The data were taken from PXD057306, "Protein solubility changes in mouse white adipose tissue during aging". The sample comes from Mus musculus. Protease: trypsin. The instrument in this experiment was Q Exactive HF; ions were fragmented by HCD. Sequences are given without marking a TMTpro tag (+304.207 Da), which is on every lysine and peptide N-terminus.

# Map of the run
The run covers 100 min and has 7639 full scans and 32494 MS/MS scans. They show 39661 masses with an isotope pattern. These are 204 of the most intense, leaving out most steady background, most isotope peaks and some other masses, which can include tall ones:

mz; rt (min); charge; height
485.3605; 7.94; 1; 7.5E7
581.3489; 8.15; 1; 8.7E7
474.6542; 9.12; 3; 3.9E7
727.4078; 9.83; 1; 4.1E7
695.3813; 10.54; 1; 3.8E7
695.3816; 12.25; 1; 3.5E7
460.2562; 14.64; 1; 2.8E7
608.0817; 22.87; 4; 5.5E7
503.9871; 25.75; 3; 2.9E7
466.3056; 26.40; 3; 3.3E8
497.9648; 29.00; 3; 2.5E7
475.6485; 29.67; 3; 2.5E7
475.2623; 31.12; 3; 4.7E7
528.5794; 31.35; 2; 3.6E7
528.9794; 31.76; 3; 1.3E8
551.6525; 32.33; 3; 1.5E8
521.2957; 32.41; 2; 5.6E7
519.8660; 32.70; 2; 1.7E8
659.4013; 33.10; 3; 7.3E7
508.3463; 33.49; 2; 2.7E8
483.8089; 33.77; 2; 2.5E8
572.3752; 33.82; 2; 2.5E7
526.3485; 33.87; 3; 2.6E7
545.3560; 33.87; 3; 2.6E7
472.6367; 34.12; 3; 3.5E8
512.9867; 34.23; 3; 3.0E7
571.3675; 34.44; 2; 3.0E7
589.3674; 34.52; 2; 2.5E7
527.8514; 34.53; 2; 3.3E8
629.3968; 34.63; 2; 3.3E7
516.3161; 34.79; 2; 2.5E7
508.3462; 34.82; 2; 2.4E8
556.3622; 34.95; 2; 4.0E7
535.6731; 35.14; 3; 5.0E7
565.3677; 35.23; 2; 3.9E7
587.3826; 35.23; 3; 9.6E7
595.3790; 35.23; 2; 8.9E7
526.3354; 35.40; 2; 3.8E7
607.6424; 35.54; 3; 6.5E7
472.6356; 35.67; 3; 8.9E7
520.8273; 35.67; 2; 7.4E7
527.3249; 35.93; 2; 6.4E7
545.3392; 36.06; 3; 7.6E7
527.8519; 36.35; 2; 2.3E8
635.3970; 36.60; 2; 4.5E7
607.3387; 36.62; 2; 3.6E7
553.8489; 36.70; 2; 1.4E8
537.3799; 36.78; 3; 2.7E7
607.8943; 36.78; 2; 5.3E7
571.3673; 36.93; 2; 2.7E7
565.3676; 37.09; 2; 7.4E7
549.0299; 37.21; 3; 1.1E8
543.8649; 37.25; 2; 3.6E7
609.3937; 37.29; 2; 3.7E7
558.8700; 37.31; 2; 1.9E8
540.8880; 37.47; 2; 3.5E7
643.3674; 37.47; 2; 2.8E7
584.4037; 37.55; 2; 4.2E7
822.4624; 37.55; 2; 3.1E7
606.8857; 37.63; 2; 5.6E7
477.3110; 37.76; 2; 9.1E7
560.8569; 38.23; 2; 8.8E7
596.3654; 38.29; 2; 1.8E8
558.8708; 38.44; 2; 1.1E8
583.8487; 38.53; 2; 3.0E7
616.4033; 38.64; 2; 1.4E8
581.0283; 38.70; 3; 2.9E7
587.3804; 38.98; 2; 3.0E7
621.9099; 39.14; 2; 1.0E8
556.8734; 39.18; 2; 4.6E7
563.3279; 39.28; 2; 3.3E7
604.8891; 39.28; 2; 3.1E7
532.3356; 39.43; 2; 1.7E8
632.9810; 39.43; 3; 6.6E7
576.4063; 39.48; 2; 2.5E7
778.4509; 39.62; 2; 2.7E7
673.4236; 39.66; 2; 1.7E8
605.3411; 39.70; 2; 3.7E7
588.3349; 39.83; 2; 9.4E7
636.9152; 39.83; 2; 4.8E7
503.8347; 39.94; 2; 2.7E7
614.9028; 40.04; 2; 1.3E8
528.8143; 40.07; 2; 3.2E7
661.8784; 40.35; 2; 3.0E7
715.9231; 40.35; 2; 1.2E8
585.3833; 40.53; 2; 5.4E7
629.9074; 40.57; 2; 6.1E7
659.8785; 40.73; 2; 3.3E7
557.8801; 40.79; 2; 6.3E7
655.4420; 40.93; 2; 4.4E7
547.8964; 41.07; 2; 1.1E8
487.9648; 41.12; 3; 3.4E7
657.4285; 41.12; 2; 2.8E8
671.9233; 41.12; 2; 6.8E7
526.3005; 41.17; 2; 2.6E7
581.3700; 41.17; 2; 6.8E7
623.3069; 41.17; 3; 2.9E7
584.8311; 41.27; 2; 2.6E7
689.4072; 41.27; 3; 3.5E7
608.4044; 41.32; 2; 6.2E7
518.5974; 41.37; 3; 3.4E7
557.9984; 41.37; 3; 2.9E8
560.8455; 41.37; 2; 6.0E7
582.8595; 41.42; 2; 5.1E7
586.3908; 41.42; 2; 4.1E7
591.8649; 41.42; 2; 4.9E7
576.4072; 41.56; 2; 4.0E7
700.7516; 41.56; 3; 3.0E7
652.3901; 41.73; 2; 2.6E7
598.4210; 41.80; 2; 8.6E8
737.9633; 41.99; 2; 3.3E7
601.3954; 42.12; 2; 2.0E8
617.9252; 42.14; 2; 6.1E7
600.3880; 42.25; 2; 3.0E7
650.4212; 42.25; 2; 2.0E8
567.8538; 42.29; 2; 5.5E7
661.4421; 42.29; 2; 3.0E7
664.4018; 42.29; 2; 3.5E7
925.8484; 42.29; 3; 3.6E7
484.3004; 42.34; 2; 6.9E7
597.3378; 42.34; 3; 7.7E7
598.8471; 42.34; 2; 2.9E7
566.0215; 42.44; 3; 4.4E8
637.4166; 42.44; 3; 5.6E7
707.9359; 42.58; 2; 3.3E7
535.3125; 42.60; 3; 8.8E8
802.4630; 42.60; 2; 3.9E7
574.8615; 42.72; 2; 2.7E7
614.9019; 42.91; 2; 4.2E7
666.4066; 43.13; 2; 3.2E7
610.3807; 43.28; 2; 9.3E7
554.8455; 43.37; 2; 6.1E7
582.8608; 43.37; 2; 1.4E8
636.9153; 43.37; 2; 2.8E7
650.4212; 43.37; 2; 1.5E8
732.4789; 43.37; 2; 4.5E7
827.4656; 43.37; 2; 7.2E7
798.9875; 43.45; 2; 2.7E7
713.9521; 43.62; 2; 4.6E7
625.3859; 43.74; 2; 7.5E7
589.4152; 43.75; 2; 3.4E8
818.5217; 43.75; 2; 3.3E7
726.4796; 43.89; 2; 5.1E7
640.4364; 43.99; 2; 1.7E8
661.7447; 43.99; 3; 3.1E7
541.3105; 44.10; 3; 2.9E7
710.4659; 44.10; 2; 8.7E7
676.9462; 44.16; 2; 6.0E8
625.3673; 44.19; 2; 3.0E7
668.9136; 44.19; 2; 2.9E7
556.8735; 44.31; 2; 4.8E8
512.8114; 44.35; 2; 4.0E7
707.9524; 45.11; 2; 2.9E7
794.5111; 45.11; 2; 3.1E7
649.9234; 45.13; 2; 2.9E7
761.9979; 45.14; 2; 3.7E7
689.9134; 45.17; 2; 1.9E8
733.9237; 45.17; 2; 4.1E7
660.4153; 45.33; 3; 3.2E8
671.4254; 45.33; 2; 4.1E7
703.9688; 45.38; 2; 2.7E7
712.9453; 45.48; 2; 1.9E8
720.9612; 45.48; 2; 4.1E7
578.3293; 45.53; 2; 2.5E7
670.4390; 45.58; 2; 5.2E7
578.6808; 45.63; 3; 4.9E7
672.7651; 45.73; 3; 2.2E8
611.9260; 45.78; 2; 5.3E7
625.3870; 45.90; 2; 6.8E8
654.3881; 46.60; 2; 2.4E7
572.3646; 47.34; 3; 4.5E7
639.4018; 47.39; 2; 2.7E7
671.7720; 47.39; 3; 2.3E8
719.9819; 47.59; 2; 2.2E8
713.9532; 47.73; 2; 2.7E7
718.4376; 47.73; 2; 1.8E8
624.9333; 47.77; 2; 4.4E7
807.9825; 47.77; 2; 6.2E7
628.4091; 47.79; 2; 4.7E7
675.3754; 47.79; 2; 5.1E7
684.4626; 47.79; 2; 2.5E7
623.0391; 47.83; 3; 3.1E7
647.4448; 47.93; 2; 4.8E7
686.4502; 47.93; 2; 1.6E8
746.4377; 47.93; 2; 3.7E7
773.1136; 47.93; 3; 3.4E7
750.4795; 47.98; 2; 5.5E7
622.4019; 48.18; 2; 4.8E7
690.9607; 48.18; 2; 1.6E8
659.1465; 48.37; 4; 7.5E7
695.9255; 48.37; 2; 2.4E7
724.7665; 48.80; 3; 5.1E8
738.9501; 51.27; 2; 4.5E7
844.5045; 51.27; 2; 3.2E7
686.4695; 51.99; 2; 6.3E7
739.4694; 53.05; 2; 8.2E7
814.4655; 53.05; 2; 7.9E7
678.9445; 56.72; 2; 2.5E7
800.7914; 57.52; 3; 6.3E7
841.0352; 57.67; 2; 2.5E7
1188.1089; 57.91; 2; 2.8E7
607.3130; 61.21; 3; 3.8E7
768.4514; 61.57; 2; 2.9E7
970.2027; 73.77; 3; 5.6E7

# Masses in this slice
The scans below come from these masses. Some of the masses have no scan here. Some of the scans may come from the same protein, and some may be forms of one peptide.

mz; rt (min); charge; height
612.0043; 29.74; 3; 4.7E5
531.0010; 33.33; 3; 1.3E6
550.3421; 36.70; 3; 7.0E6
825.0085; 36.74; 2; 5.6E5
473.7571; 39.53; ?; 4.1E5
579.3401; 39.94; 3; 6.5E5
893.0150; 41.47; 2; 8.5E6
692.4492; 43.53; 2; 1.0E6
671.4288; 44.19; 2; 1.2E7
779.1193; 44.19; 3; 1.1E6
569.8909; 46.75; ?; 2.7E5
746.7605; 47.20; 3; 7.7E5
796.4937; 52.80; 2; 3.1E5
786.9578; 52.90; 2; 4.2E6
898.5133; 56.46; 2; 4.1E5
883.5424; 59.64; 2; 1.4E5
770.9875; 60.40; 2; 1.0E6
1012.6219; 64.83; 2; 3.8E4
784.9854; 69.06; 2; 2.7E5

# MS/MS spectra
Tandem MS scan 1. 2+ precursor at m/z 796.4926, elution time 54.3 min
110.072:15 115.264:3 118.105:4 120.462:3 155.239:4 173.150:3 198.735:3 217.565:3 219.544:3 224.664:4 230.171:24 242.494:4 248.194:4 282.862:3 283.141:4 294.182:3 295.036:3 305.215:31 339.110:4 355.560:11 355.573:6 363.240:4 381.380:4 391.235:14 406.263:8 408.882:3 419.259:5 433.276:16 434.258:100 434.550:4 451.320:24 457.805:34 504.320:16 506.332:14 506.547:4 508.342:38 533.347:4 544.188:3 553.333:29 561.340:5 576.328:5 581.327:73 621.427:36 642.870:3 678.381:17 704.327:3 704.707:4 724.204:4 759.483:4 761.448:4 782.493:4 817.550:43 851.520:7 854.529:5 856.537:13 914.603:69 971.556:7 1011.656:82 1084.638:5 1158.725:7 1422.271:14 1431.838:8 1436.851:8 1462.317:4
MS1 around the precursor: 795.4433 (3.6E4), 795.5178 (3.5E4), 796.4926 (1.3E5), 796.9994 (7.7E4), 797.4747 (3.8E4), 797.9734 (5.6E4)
Sequence: EFPPPVLGK, probability 0.99
Fragment annotation: y1 = 451.320, y2 = 508.342, y3 = 621.427, y5 = 817.550, y6 = 914.603, y6^2 = 457.805, y7 = 1011.656, y7^2 = 506.332, y8 = 1158.725, b1 = 434.258, b2 = 581.327, b3 = 678.381, b6 = 971.556, b7 = 1084.638, a1 = 406.263, a2 = 553.333, int PPV = 294.182, int PPPV = 391.235, int PPPVL = 504.320, int PPPVLG = 561.340, intact tag = 305.215

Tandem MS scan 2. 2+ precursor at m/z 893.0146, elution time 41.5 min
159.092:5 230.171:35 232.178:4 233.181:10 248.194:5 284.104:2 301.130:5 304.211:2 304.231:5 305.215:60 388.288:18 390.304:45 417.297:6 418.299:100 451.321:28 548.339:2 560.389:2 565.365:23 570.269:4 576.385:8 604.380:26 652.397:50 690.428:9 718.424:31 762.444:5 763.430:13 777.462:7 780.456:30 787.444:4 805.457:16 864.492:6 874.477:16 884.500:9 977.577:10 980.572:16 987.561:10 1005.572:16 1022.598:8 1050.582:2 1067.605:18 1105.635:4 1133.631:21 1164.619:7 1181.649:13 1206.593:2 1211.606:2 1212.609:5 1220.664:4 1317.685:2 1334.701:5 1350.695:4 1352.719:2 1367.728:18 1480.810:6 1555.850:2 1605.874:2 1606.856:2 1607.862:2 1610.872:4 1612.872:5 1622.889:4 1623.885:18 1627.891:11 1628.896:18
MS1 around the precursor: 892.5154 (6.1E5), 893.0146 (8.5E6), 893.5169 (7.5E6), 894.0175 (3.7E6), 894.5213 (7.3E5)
Sequence: IWNSSLQSNK, probability 0.99
Fragment annotation: y1 = 451.321, y2 = 565.365, y3 = 652.397, y4 = 780.456, y6 = 980.572, y7 = 1067.605, y8 = 1181.649, y9 = 1367.728, b1 = 418.299, b2 = 604.380, b3 = 718.424, b4 = 805.457, b6 = 1005.572, b7 = 1133.631, b8 = 1220.664, b9 = 1334.701, y2-17 = 548.339, y4-18 = 762.444, y4-17 = 763.430, y7-17 = 1050.582, y8-17 = 1164.619, y9-17 = 1350.695, b4-18 = 787.444, b5-18 = 874.477, b6-18 = 987.561, b9-17 = 1317.685, a1 = 390.304, a2 = 576.385, a3 = 690.428, a4 = 777.462, a6 = 977.577, a7 = 1105.635, precursor-17^2 = 884.500, int WN = 301.130, immonium W = 159.092, intact tag = 305.215

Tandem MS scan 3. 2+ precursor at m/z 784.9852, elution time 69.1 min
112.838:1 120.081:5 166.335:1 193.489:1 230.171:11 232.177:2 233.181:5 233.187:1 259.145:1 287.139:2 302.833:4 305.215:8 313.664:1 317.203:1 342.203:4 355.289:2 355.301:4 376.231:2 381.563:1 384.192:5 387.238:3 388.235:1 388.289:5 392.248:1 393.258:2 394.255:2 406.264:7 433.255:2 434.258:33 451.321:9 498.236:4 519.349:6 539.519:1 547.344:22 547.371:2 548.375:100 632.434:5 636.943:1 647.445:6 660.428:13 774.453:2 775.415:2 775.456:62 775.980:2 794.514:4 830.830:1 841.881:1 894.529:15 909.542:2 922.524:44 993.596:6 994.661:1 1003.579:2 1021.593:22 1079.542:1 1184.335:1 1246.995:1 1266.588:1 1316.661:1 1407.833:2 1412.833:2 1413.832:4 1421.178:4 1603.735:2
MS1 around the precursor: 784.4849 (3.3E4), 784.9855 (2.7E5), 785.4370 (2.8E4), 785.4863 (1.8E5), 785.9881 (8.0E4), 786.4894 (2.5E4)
Sequence: ELLDFVPK, probability 0.99
Fragment annotation: y1 = 451.321, y2 = 548.375, y3 = 647.445, y4 = 794.514, y5 = 909.542, b1 = 434.258, b2 = 547.344, b3 = 660.428, b4 = 775.456, b5 = 922.524, b6 = 1021.593, b6-18 = 1003.579, a1 = 406.264, a2 = 519.349, a3 = 632.434, a5 = 894.529, a6 = 993.596, precursor-18^2 = 775.980, int LLD = 342.203, immonium F = 120.081, intact tag = 305.215

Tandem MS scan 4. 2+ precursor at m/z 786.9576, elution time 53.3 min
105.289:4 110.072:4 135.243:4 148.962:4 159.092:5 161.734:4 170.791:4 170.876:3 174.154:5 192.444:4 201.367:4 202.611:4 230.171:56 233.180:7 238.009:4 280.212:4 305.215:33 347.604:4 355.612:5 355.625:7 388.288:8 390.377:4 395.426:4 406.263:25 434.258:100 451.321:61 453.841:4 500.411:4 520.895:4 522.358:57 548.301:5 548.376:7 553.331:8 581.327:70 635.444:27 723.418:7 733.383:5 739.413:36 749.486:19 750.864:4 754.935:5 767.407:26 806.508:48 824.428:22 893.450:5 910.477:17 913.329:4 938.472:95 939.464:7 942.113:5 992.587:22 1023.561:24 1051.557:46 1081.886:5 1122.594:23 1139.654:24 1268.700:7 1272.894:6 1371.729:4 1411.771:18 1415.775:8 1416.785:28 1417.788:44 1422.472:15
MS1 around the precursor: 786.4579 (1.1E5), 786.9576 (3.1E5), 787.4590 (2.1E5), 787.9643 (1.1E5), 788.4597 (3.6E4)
Sequence: EFWGNIAK, probability 0.99
Fragment annotation: y1 = 451.321, y2 = 522.358, y3 = 635.444, y4 = 749.486, y5 = 806.508, y6 = 992.587, y7 = 1139.654, b1 = 434.258, b2 = 581.327, b3 = 767.407, b4 = 824.428, b5 = 938.472, b6 = 1051.557, b7 = 1122.594, a1 = 406.263, a2 = 553.331, a3 = 739.413, a5 = 910.477, a6 = 1023.561, immonium W = 159.092, intact tag = 305.215

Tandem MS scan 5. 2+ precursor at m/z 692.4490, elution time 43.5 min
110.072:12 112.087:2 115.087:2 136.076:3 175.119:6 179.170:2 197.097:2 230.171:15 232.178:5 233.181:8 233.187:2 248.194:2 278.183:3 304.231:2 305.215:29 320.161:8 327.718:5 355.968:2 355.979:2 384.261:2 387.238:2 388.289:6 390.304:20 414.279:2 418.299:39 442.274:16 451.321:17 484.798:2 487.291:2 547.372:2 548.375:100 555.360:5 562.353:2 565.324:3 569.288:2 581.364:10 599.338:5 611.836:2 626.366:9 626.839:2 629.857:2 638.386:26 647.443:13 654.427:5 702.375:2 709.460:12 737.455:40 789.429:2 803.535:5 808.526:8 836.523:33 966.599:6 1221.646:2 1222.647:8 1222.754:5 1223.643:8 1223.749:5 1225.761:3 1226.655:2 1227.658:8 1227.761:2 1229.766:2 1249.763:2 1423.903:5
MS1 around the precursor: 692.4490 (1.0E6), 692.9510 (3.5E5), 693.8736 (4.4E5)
Sequence: IYGVVPK, probability 0.99
Fragment annotation: y1 = 451.321, y2 = 548.375, y3 = 647.443, y5 = 803.535, y6 = 966.599, b1 = 418.299, b2 = 581.364, b3 = 638.386, b4 = 737.455, b5 = 836.523, a1 = 390.304, a4 = 709.460, a5 = 808.526, int YGV = 320.161, immonium Y = 136.076, intact tag = 305.215

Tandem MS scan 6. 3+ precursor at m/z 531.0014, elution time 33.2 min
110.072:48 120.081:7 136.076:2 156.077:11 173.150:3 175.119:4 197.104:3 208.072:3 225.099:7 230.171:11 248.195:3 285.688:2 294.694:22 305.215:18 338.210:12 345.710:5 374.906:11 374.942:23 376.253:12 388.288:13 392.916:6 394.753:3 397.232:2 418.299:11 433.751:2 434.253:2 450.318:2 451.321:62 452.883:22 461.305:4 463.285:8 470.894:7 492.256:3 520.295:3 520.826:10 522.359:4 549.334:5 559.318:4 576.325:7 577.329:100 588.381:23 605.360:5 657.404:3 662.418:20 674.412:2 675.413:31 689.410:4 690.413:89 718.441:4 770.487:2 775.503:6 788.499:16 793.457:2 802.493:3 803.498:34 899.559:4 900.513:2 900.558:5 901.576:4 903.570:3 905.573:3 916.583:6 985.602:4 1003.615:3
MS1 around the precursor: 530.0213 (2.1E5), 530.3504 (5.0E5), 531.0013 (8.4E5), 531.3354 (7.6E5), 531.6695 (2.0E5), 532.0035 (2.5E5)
Sequence: ASNLLLSHK, probability 0.99
Fragment annotation: y1 = 451.321, y2 = 588.381, y2^2 = 294.694, y3 = 675.413, y3^2 = 338.210, y4 = 788.499, y4^2 = 394.753, y5 = 901.576, b1 = 376.253, b2 = 463.285, b3 = 577.329, b4 = 690.413, b5 = 803.498, b6 = 916.583, b7 = 1003.615, y3-18 = 657.404, y4-18 = 770.487, b3-18 = 559.318, b6-17 = 899.559, b7-18 = 985.602, a3 = 549.334, a4 = 662.418, a5 = 775.503, int SH-28 = 197.104, int SH = 225.099, immonium H = 110.072, intact tag = 305.215

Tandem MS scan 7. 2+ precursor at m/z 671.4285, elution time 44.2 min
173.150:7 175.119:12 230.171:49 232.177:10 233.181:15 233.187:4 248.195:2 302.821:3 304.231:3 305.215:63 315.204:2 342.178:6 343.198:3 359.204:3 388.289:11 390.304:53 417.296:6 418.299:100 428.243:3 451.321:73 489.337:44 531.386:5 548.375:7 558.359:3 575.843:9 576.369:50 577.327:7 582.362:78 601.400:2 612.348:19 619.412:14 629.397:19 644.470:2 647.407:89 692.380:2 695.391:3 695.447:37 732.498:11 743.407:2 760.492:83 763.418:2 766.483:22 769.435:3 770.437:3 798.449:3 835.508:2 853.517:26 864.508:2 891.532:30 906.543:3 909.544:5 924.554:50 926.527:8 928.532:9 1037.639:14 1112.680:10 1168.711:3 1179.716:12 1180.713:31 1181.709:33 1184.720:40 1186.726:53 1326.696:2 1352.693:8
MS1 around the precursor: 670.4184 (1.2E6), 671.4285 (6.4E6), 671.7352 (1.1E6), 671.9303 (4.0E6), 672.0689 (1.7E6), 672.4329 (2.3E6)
Sequence: IASAIMK, probability 0.99
Fragment annotation: y1 = 451.321, y2 = 582.362, y3 = 695.447, y4 = 766.483, y5 = 853.517, y6 = 924.554, b1 = 418.299, b2 = 489.337, b3 = 576.369, b4 = 647.407, b5 = 760.492, b6 = 891.532, y5-18 = 835.508, y6-18 = 906.543, b3-18 = 558.359, b4-18 = 629.397, a1 = 390.304, a3 = 548.375, a4 = 619.412, a5 = 732.498, int ASAI = 343.198, intact tag = 305.215

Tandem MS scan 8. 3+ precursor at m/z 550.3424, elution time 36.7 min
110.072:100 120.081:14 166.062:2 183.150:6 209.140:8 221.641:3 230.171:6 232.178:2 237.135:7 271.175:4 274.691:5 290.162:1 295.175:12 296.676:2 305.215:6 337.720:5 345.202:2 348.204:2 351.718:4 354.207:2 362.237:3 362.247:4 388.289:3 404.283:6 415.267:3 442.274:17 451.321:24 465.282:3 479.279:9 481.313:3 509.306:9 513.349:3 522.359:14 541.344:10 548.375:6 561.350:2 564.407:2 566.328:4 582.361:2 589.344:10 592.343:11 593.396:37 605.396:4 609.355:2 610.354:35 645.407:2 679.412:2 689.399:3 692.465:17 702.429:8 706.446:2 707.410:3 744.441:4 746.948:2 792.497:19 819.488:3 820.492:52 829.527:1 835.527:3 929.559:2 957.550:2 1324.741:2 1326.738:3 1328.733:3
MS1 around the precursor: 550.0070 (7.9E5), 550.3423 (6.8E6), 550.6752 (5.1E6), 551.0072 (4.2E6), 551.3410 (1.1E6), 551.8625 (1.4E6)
Sequence: GFTPLHVAAK, probability 0.99
Fragment annotation: y1 = 451.321, y2 = 522.359, y3 = 593.396, y4 = 692.465, y5 = 829.527, y5^2 = 415.267, b1 = 362.237, b2 = 509.306, b3 = 610.354, b4 = 707.410, b5 = 820.492, b6 = 957.550, b6^2 = 479.279, b3-18 = 592.343, b4-18 = 689.399, a2 = 481.313, a3 = 582.361, a4 = 679.412, a5 = 792.497, a6 = 929.559, int HV-28 = 209.140, int HV = 237.135, int PLH = 348.204, int PLHVAA = 589.344, immonium H = 110.072, immonium F = 120.081, intact tag = 305.215

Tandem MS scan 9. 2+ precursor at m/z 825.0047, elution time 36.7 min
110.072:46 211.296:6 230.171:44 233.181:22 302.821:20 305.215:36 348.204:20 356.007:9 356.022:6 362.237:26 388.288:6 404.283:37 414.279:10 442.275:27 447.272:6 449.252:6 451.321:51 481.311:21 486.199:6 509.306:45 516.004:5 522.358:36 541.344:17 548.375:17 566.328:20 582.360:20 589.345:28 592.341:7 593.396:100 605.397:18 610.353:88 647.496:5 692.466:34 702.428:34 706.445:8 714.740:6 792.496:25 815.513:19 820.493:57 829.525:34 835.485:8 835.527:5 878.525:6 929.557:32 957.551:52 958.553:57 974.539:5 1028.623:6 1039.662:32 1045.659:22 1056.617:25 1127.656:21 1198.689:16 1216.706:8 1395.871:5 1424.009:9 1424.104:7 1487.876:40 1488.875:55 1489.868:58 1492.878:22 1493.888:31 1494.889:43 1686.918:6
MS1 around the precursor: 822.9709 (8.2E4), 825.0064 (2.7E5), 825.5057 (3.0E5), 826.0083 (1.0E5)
The same neutral mass as scan 8, in a different charge state and at about the same time. Shared peaks include that scan's b3, b5, b6, y1, y2, y3, y4 and y5.
Sequence: GFTPLHVAAK, probability 0.90
Fragment annotation: y1 = 451.321, y2 = 522.358, y3 = 593.396, y4 = 692.466, y5 = 829.525, y7 = 1039.662, b1 = 362.237, b2 = 509.306, b3 = 610.353, b5 = 820.493, b6 = 957.551, b7 = 1056.617, b8 = 1127.656, b9 = 1198.689, b3-18 = 592.341, a2 = 481.311, a3 = 582.360, a5 = 792.496, a6 = 929.557, a7 = 1028.623, int PLH = 348.204, int PLHV = 447.272, int TPLH = 449.252, int PLHVAA = 589.345, immonium H = 110.072, intact tag = 305.215, b6 M+1 = 958.553

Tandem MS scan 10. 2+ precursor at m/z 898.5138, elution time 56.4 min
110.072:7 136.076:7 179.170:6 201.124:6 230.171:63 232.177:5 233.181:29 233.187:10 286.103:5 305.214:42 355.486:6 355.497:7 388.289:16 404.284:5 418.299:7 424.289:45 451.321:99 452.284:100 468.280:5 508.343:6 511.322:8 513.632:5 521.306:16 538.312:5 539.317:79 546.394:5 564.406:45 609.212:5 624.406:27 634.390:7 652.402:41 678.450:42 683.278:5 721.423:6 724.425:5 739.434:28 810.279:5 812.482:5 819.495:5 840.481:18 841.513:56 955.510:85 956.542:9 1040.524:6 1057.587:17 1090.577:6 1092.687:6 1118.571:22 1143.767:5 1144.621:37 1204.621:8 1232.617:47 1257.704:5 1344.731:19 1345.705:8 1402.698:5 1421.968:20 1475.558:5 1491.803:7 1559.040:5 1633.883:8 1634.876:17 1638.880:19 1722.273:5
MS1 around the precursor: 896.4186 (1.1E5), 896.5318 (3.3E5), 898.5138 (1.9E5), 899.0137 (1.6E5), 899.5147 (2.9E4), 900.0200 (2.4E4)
Sequence: FSISTDYNLK, probability 0.99
Fragment annotation: y1 = 451.321, y2 = 564.406, y3 = 678.450, y4 = 841.513, y5 = 956.542, y6 = 1057.587, y7 = 1144.621, y8 = 1257.704, y9 = 1344.731, b1 = 452.284, b2 = 539.317, b3 = 652.402, b4 = 739.434, b5 = 840.481, b6 = 955.510, b7 = 1118.571, b8 = 1232.617, b9 = 1345.705, y2-18 = 546.394, b2-18 = 521.306, b3-18 = 634.390, b4-18 = 721.423, a1 = 424.289, a2 = 511.322, a3 = 624.406, a5 = 812.482, a7 = 1090.577, a8 = 1204.621, int SI = 201.124, immonium Y = 136.076, intact tag = 305.214

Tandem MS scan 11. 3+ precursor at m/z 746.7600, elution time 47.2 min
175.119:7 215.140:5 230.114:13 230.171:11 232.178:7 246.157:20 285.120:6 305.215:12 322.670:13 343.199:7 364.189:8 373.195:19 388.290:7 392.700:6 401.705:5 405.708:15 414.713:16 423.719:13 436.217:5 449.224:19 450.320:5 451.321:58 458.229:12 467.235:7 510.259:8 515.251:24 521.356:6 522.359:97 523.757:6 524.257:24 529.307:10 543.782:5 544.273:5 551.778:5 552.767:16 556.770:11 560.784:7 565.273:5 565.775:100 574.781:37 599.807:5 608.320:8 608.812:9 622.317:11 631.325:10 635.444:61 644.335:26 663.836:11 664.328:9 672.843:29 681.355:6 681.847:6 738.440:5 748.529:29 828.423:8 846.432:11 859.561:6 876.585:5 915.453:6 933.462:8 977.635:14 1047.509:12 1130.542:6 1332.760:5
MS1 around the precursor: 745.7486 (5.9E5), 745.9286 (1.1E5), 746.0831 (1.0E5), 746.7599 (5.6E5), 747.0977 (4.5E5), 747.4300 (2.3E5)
Sequence: SHDTTSNTLTQLLAK, probability 0.99
Fragment annotation: y1 = 451.321, y2 = 522.359, y3 = 635.444, y4 = 748.529, y5 = 876.585, y6 = 977.635, b2 = 529.307, b3 = 644.335, b3^2 = 322.670, b4^2 = 373.195, b5 = 846.432, b5^2 = 423.719, b6 = 933.462, b6^2 = 467.235, b7 = 1047.509, b7^2 = 524.257, b8^2 = 574.781, b9^2 = 631.325, b10^2 = 681.847, y5-17 = 859.561, y11-18^2 = 738.440, b4-18^2 = 364.189, b5-18 = 828.423, b5-18^2 = 414.713, b6-18 = 915.453, b6-18^2 = 458.229, b7-18^2 = 515.251, b8-18 = 1130.542, b8-18^2 = 565.775, b9-18^2 = 622.317, b10-18^2 = 672.843, int TL = 215.140, int TQ = 230.114, int LTQ = 343.199, intact tag = 305.215

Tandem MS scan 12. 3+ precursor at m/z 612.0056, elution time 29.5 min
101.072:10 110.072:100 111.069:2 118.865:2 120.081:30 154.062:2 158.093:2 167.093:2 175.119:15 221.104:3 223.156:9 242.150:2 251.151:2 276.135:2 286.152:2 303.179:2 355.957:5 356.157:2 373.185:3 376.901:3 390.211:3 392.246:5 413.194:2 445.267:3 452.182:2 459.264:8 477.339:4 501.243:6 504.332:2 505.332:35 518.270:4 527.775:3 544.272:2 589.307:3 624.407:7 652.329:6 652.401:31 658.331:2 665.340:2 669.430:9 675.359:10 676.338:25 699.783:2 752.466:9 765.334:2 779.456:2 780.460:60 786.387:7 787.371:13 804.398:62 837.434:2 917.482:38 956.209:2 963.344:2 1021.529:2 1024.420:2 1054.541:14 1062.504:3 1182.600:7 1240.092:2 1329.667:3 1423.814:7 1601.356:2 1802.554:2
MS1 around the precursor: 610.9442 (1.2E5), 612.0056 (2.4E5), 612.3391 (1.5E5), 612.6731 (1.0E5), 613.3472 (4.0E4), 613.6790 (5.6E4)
Sequence: SIFQHIQSAQSQR, probability 0.99
Fragment annotation: y1 = 175.119, y2 = 303.179, y3 = 390.211, y4 = 518.270, y5 = 589.307, y6 = 676.338, y7 = 804.398, y8 = 917.482, y9 = 1054.541, y9^2 = 527.775, y10 = 1182.600, y11 = 1329.667, y11^2 = 665.340, b1 = 392.246, b2 = 505.332, b3 = 652.401, b4 = 780.460, b5^2 = 459.264, y1-17 = 158.093, y2-17 = 286.152, y3-17 = 373.185, y4-17 = 501.243, y6-18 = 658.331, y7-18 = 786.387, y7-17 = 787.371, a2 = 477.339, a3 = 624.407, a4 = 752.466, int HI-28 = 223.156, int IQ = 242.150, int HI = 251.151, int FQ = 276.135, int FQH = 413.194, immonium Q = 101.072, immonium H = 110.072, immonium F = 120.081

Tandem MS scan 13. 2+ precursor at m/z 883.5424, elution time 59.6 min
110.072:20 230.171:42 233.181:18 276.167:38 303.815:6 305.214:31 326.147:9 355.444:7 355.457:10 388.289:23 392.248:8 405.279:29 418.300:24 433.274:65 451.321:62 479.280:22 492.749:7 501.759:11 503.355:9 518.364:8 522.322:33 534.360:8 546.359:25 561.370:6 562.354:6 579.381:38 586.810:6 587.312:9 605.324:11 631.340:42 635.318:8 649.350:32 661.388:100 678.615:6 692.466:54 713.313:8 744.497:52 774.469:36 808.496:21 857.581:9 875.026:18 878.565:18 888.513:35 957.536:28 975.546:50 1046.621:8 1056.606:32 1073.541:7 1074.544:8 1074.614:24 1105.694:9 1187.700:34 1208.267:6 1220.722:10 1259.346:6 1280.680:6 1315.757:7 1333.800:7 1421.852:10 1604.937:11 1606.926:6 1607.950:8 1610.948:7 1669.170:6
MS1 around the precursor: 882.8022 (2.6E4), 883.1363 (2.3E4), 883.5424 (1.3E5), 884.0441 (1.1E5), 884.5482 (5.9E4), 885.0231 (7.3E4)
Sequence: QIDLNSVLQK, probability 0.99
Fragment annotation: y1 = 451.321, y2 = 579.381, y3 = 692.466, y5 = 878.565, y7 = 1105.694, y8 = 1220.722, y9 = 1333.800, b1 = 433.274, b2 = 546.359, b3 = 661.388, b4 = 774.469, b5 = 888.513, b6 = 975.546, b7 = 1074.614, b8 = 1187.700, b9 = 1315.757, y2-18 = 561.370, y2-17 = 562.354, b6-18 = 957.536, b7-18 = 1056.606, a1 = 405.279, a2 = 518.364, a7 = 1046.621, precursor-17^2 = 875.026, intact tag = 305.214

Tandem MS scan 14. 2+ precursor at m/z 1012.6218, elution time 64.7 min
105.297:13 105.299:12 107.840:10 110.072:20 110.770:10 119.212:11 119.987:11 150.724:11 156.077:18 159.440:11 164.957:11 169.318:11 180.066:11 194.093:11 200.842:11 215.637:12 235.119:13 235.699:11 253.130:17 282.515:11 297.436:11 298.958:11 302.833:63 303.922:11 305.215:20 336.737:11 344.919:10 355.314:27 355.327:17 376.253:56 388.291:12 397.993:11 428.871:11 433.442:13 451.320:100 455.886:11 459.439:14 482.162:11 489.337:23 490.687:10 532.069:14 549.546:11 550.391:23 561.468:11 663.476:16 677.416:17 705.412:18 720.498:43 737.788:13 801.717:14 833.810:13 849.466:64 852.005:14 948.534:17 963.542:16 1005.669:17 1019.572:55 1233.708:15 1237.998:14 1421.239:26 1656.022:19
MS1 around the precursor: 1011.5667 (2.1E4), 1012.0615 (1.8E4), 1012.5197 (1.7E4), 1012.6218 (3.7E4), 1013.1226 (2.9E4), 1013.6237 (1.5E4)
Sequence: AISESGVALTAGLVK, probability 0.99
Fragment annotation: y1 = 451.320, y2 = 550.391, y3 = 663.476, y4 = 720.498, y7 = 1005.669, b1 = 376.253, b2 = 489.337, b4 = 705.412, b6 = 849.466, b7 = 948.534, b8 = 1019.572, b10 = 1233.708, a4 = 677.416, intact tag = 305.215

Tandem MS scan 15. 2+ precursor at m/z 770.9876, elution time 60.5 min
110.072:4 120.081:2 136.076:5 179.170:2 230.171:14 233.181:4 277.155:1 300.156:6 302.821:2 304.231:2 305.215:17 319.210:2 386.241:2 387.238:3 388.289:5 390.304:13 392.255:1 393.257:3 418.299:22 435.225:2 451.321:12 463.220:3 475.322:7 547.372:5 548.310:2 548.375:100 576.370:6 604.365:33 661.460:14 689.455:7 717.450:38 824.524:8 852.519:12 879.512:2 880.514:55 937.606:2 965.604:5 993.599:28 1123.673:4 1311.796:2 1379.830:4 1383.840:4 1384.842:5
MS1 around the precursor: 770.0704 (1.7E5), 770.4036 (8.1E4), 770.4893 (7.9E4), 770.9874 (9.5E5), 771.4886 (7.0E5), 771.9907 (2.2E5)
Sequence: IGELYLPK, probability 0.99
Fragment annotation: y1 = 451.321, y2 = 548.375, y3 = 661.460, y4 = 824.524, y5 = 937.606, y7 = 1123.673, b1 = 418.299, b2 = 475.322, b3 = 604.365, b4 = 717.450, b5 = 880.514, b6 = 993.599, a1 = 390.304, a3 = 576.370, a4 = 689.455, a5 = 852.519, a6 = 965.604, int LY = 277.155, int GEL = 300.156, int GELY = 463.220, immonium Y = 136.076, intact tag = 305.215

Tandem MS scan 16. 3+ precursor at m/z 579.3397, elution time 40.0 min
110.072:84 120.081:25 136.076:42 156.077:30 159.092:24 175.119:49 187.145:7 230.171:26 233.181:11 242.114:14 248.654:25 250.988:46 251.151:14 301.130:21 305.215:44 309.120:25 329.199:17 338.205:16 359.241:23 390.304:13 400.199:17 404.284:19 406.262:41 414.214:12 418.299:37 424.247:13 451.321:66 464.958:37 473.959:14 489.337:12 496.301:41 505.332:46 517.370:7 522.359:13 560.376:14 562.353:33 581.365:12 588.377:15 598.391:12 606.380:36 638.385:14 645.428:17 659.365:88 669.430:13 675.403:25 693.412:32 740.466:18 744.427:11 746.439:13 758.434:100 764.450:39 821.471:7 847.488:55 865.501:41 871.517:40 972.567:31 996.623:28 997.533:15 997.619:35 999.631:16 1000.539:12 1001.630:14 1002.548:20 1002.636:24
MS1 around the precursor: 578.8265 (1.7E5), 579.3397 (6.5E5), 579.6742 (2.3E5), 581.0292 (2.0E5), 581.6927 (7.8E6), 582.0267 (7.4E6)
Sequence: TVTSATIVYHLAR, probability 0.99
Fragment annotation: y1 = 175.119, y3 = 359.241, y4 = 496.301, y4^2 = 248.654, y5 = 659.365, y6 = 758.434, y7 = 871.517, y8 = 972.567, b1 = 406.262, b2 = 505.332, b3 = 606.380, b4 = 693.412, b5 = 764.450, b6 = 865.501, b4-18 = 675.403, b5-18 = 746.439, b6-18 = 847.488, int HL = 251.151, int YH = 301.130, int VYH = 400.199, int YHL = 414.214, immonium H = 110.072, immonium Y = 136.076, intact tag = 305.215

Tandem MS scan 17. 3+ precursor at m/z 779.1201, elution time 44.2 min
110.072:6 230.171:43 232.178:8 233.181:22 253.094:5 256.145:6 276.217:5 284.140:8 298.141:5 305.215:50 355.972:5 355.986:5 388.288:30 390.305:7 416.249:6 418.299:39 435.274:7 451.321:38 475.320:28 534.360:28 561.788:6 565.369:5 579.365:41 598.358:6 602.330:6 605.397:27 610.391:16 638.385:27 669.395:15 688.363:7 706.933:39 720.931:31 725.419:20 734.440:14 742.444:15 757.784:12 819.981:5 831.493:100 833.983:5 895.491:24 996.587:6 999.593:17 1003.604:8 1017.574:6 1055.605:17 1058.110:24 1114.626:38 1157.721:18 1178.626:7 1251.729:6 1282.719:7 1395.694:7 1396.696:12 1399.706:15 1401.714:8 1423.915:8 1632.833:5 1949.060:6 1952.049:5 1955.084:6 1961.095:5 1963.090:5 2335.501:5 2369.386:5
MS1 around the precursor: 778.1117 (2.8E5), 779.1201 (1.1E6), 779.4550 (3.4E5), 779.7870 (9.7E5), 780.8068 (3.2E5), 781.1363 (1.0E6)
Sequence: LGYSKPWPEAM[+15.9949]K, probability 0.99
Fragment annotation: y1 = 451.321, y2 = 598.358, y3 = 669.395, y5 = 895.491, y7 = 1178.626, b1 = 418.299, b2 = 475.320, b3 = 638.385, b4 = 725.419, b5 = 1157.721, b5^2 = 579.365, b7^2 = 720.931, b9^2 = 833.983, y2-64 = 534.360, y3-64 = 605.397, y4-64 = 734.440, y5-64 = 831.493, y6-64 = 1017.574, y7-64 = 1114.626, a1 = 390.305, a3 = 610.391, precursor-64^3 = 757.784, int PEA = 298.141, intact tag = 305.215

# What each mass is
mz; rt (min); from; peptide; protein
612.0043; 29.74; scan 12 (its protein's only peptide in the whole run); SIFQHIQSAQSQR; Thrap3 (rests on one peptide)
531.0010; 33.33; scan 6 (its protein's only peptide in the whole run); ASNLLLSHK; Vrk1 (rests on one peptide)
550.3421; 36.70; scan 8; GFTPLHVAAK; Ank1 (or a close relative)
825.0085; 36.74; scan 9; GFTPLHVAAK; Ank1 (or a close relative)
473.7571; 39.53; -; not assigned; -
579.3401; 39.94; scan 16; TVTSATIVYHLAR; Upf1
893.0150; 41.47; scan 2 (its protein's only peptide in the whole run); IWNSSLQSNK; Crat (rests on one peptide)
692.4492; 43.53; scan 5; IYGVVPK; Rnaset2b
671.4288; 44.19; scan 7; IASAIMK; Fh
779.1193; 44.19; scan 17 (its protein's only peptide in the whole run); LGYSKPWPEAM[+15.9949]K; Ace (rests on one peptide)
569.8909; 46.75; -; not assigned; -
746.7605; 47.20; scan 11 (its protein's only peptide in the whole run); SHDTTSNTLTQLLAK; Cavin3 (rests on one peptide)
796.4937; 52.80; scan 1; EFPPPVLGK; Dhdh
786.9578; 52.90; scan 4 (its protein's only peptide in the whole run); EFWGNIAK; Acss2 (rests on one peptide)
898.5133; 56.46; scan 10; FSISTDYNLK; Serpina3m
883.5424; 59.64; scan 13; QIDLNSVLQK; Rnaset2b
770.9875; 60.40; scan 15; IGELYLPK; Serpina3m
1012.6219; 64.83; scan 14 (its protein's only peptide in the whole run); AISESGVALTAGLVK; Ces1e (rests on one peptide)
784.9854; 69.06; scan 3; ELLDFVPK; Ank1

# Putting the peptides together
- Scans 3, 8 and 9: 2 peptides of Ankyrin-1 (Ank1, Q02357). These scans cover residues 532-541 and 838-845 of its 1862 residues. 1 of the peptides could also come from a close relative.
- Scans 5 and 13: 2 peptides of Ribonuclease T2-B (Rnaset2b, C0HKG6). These scans cover residues 148-157 and 179-185 of its 259 residues.
- Scans 10 and 15: 2 peptides of Serine protease inhibitor A3M (Serpina3m, Q03734). These scans cover residues 306-323 of its 418 residues.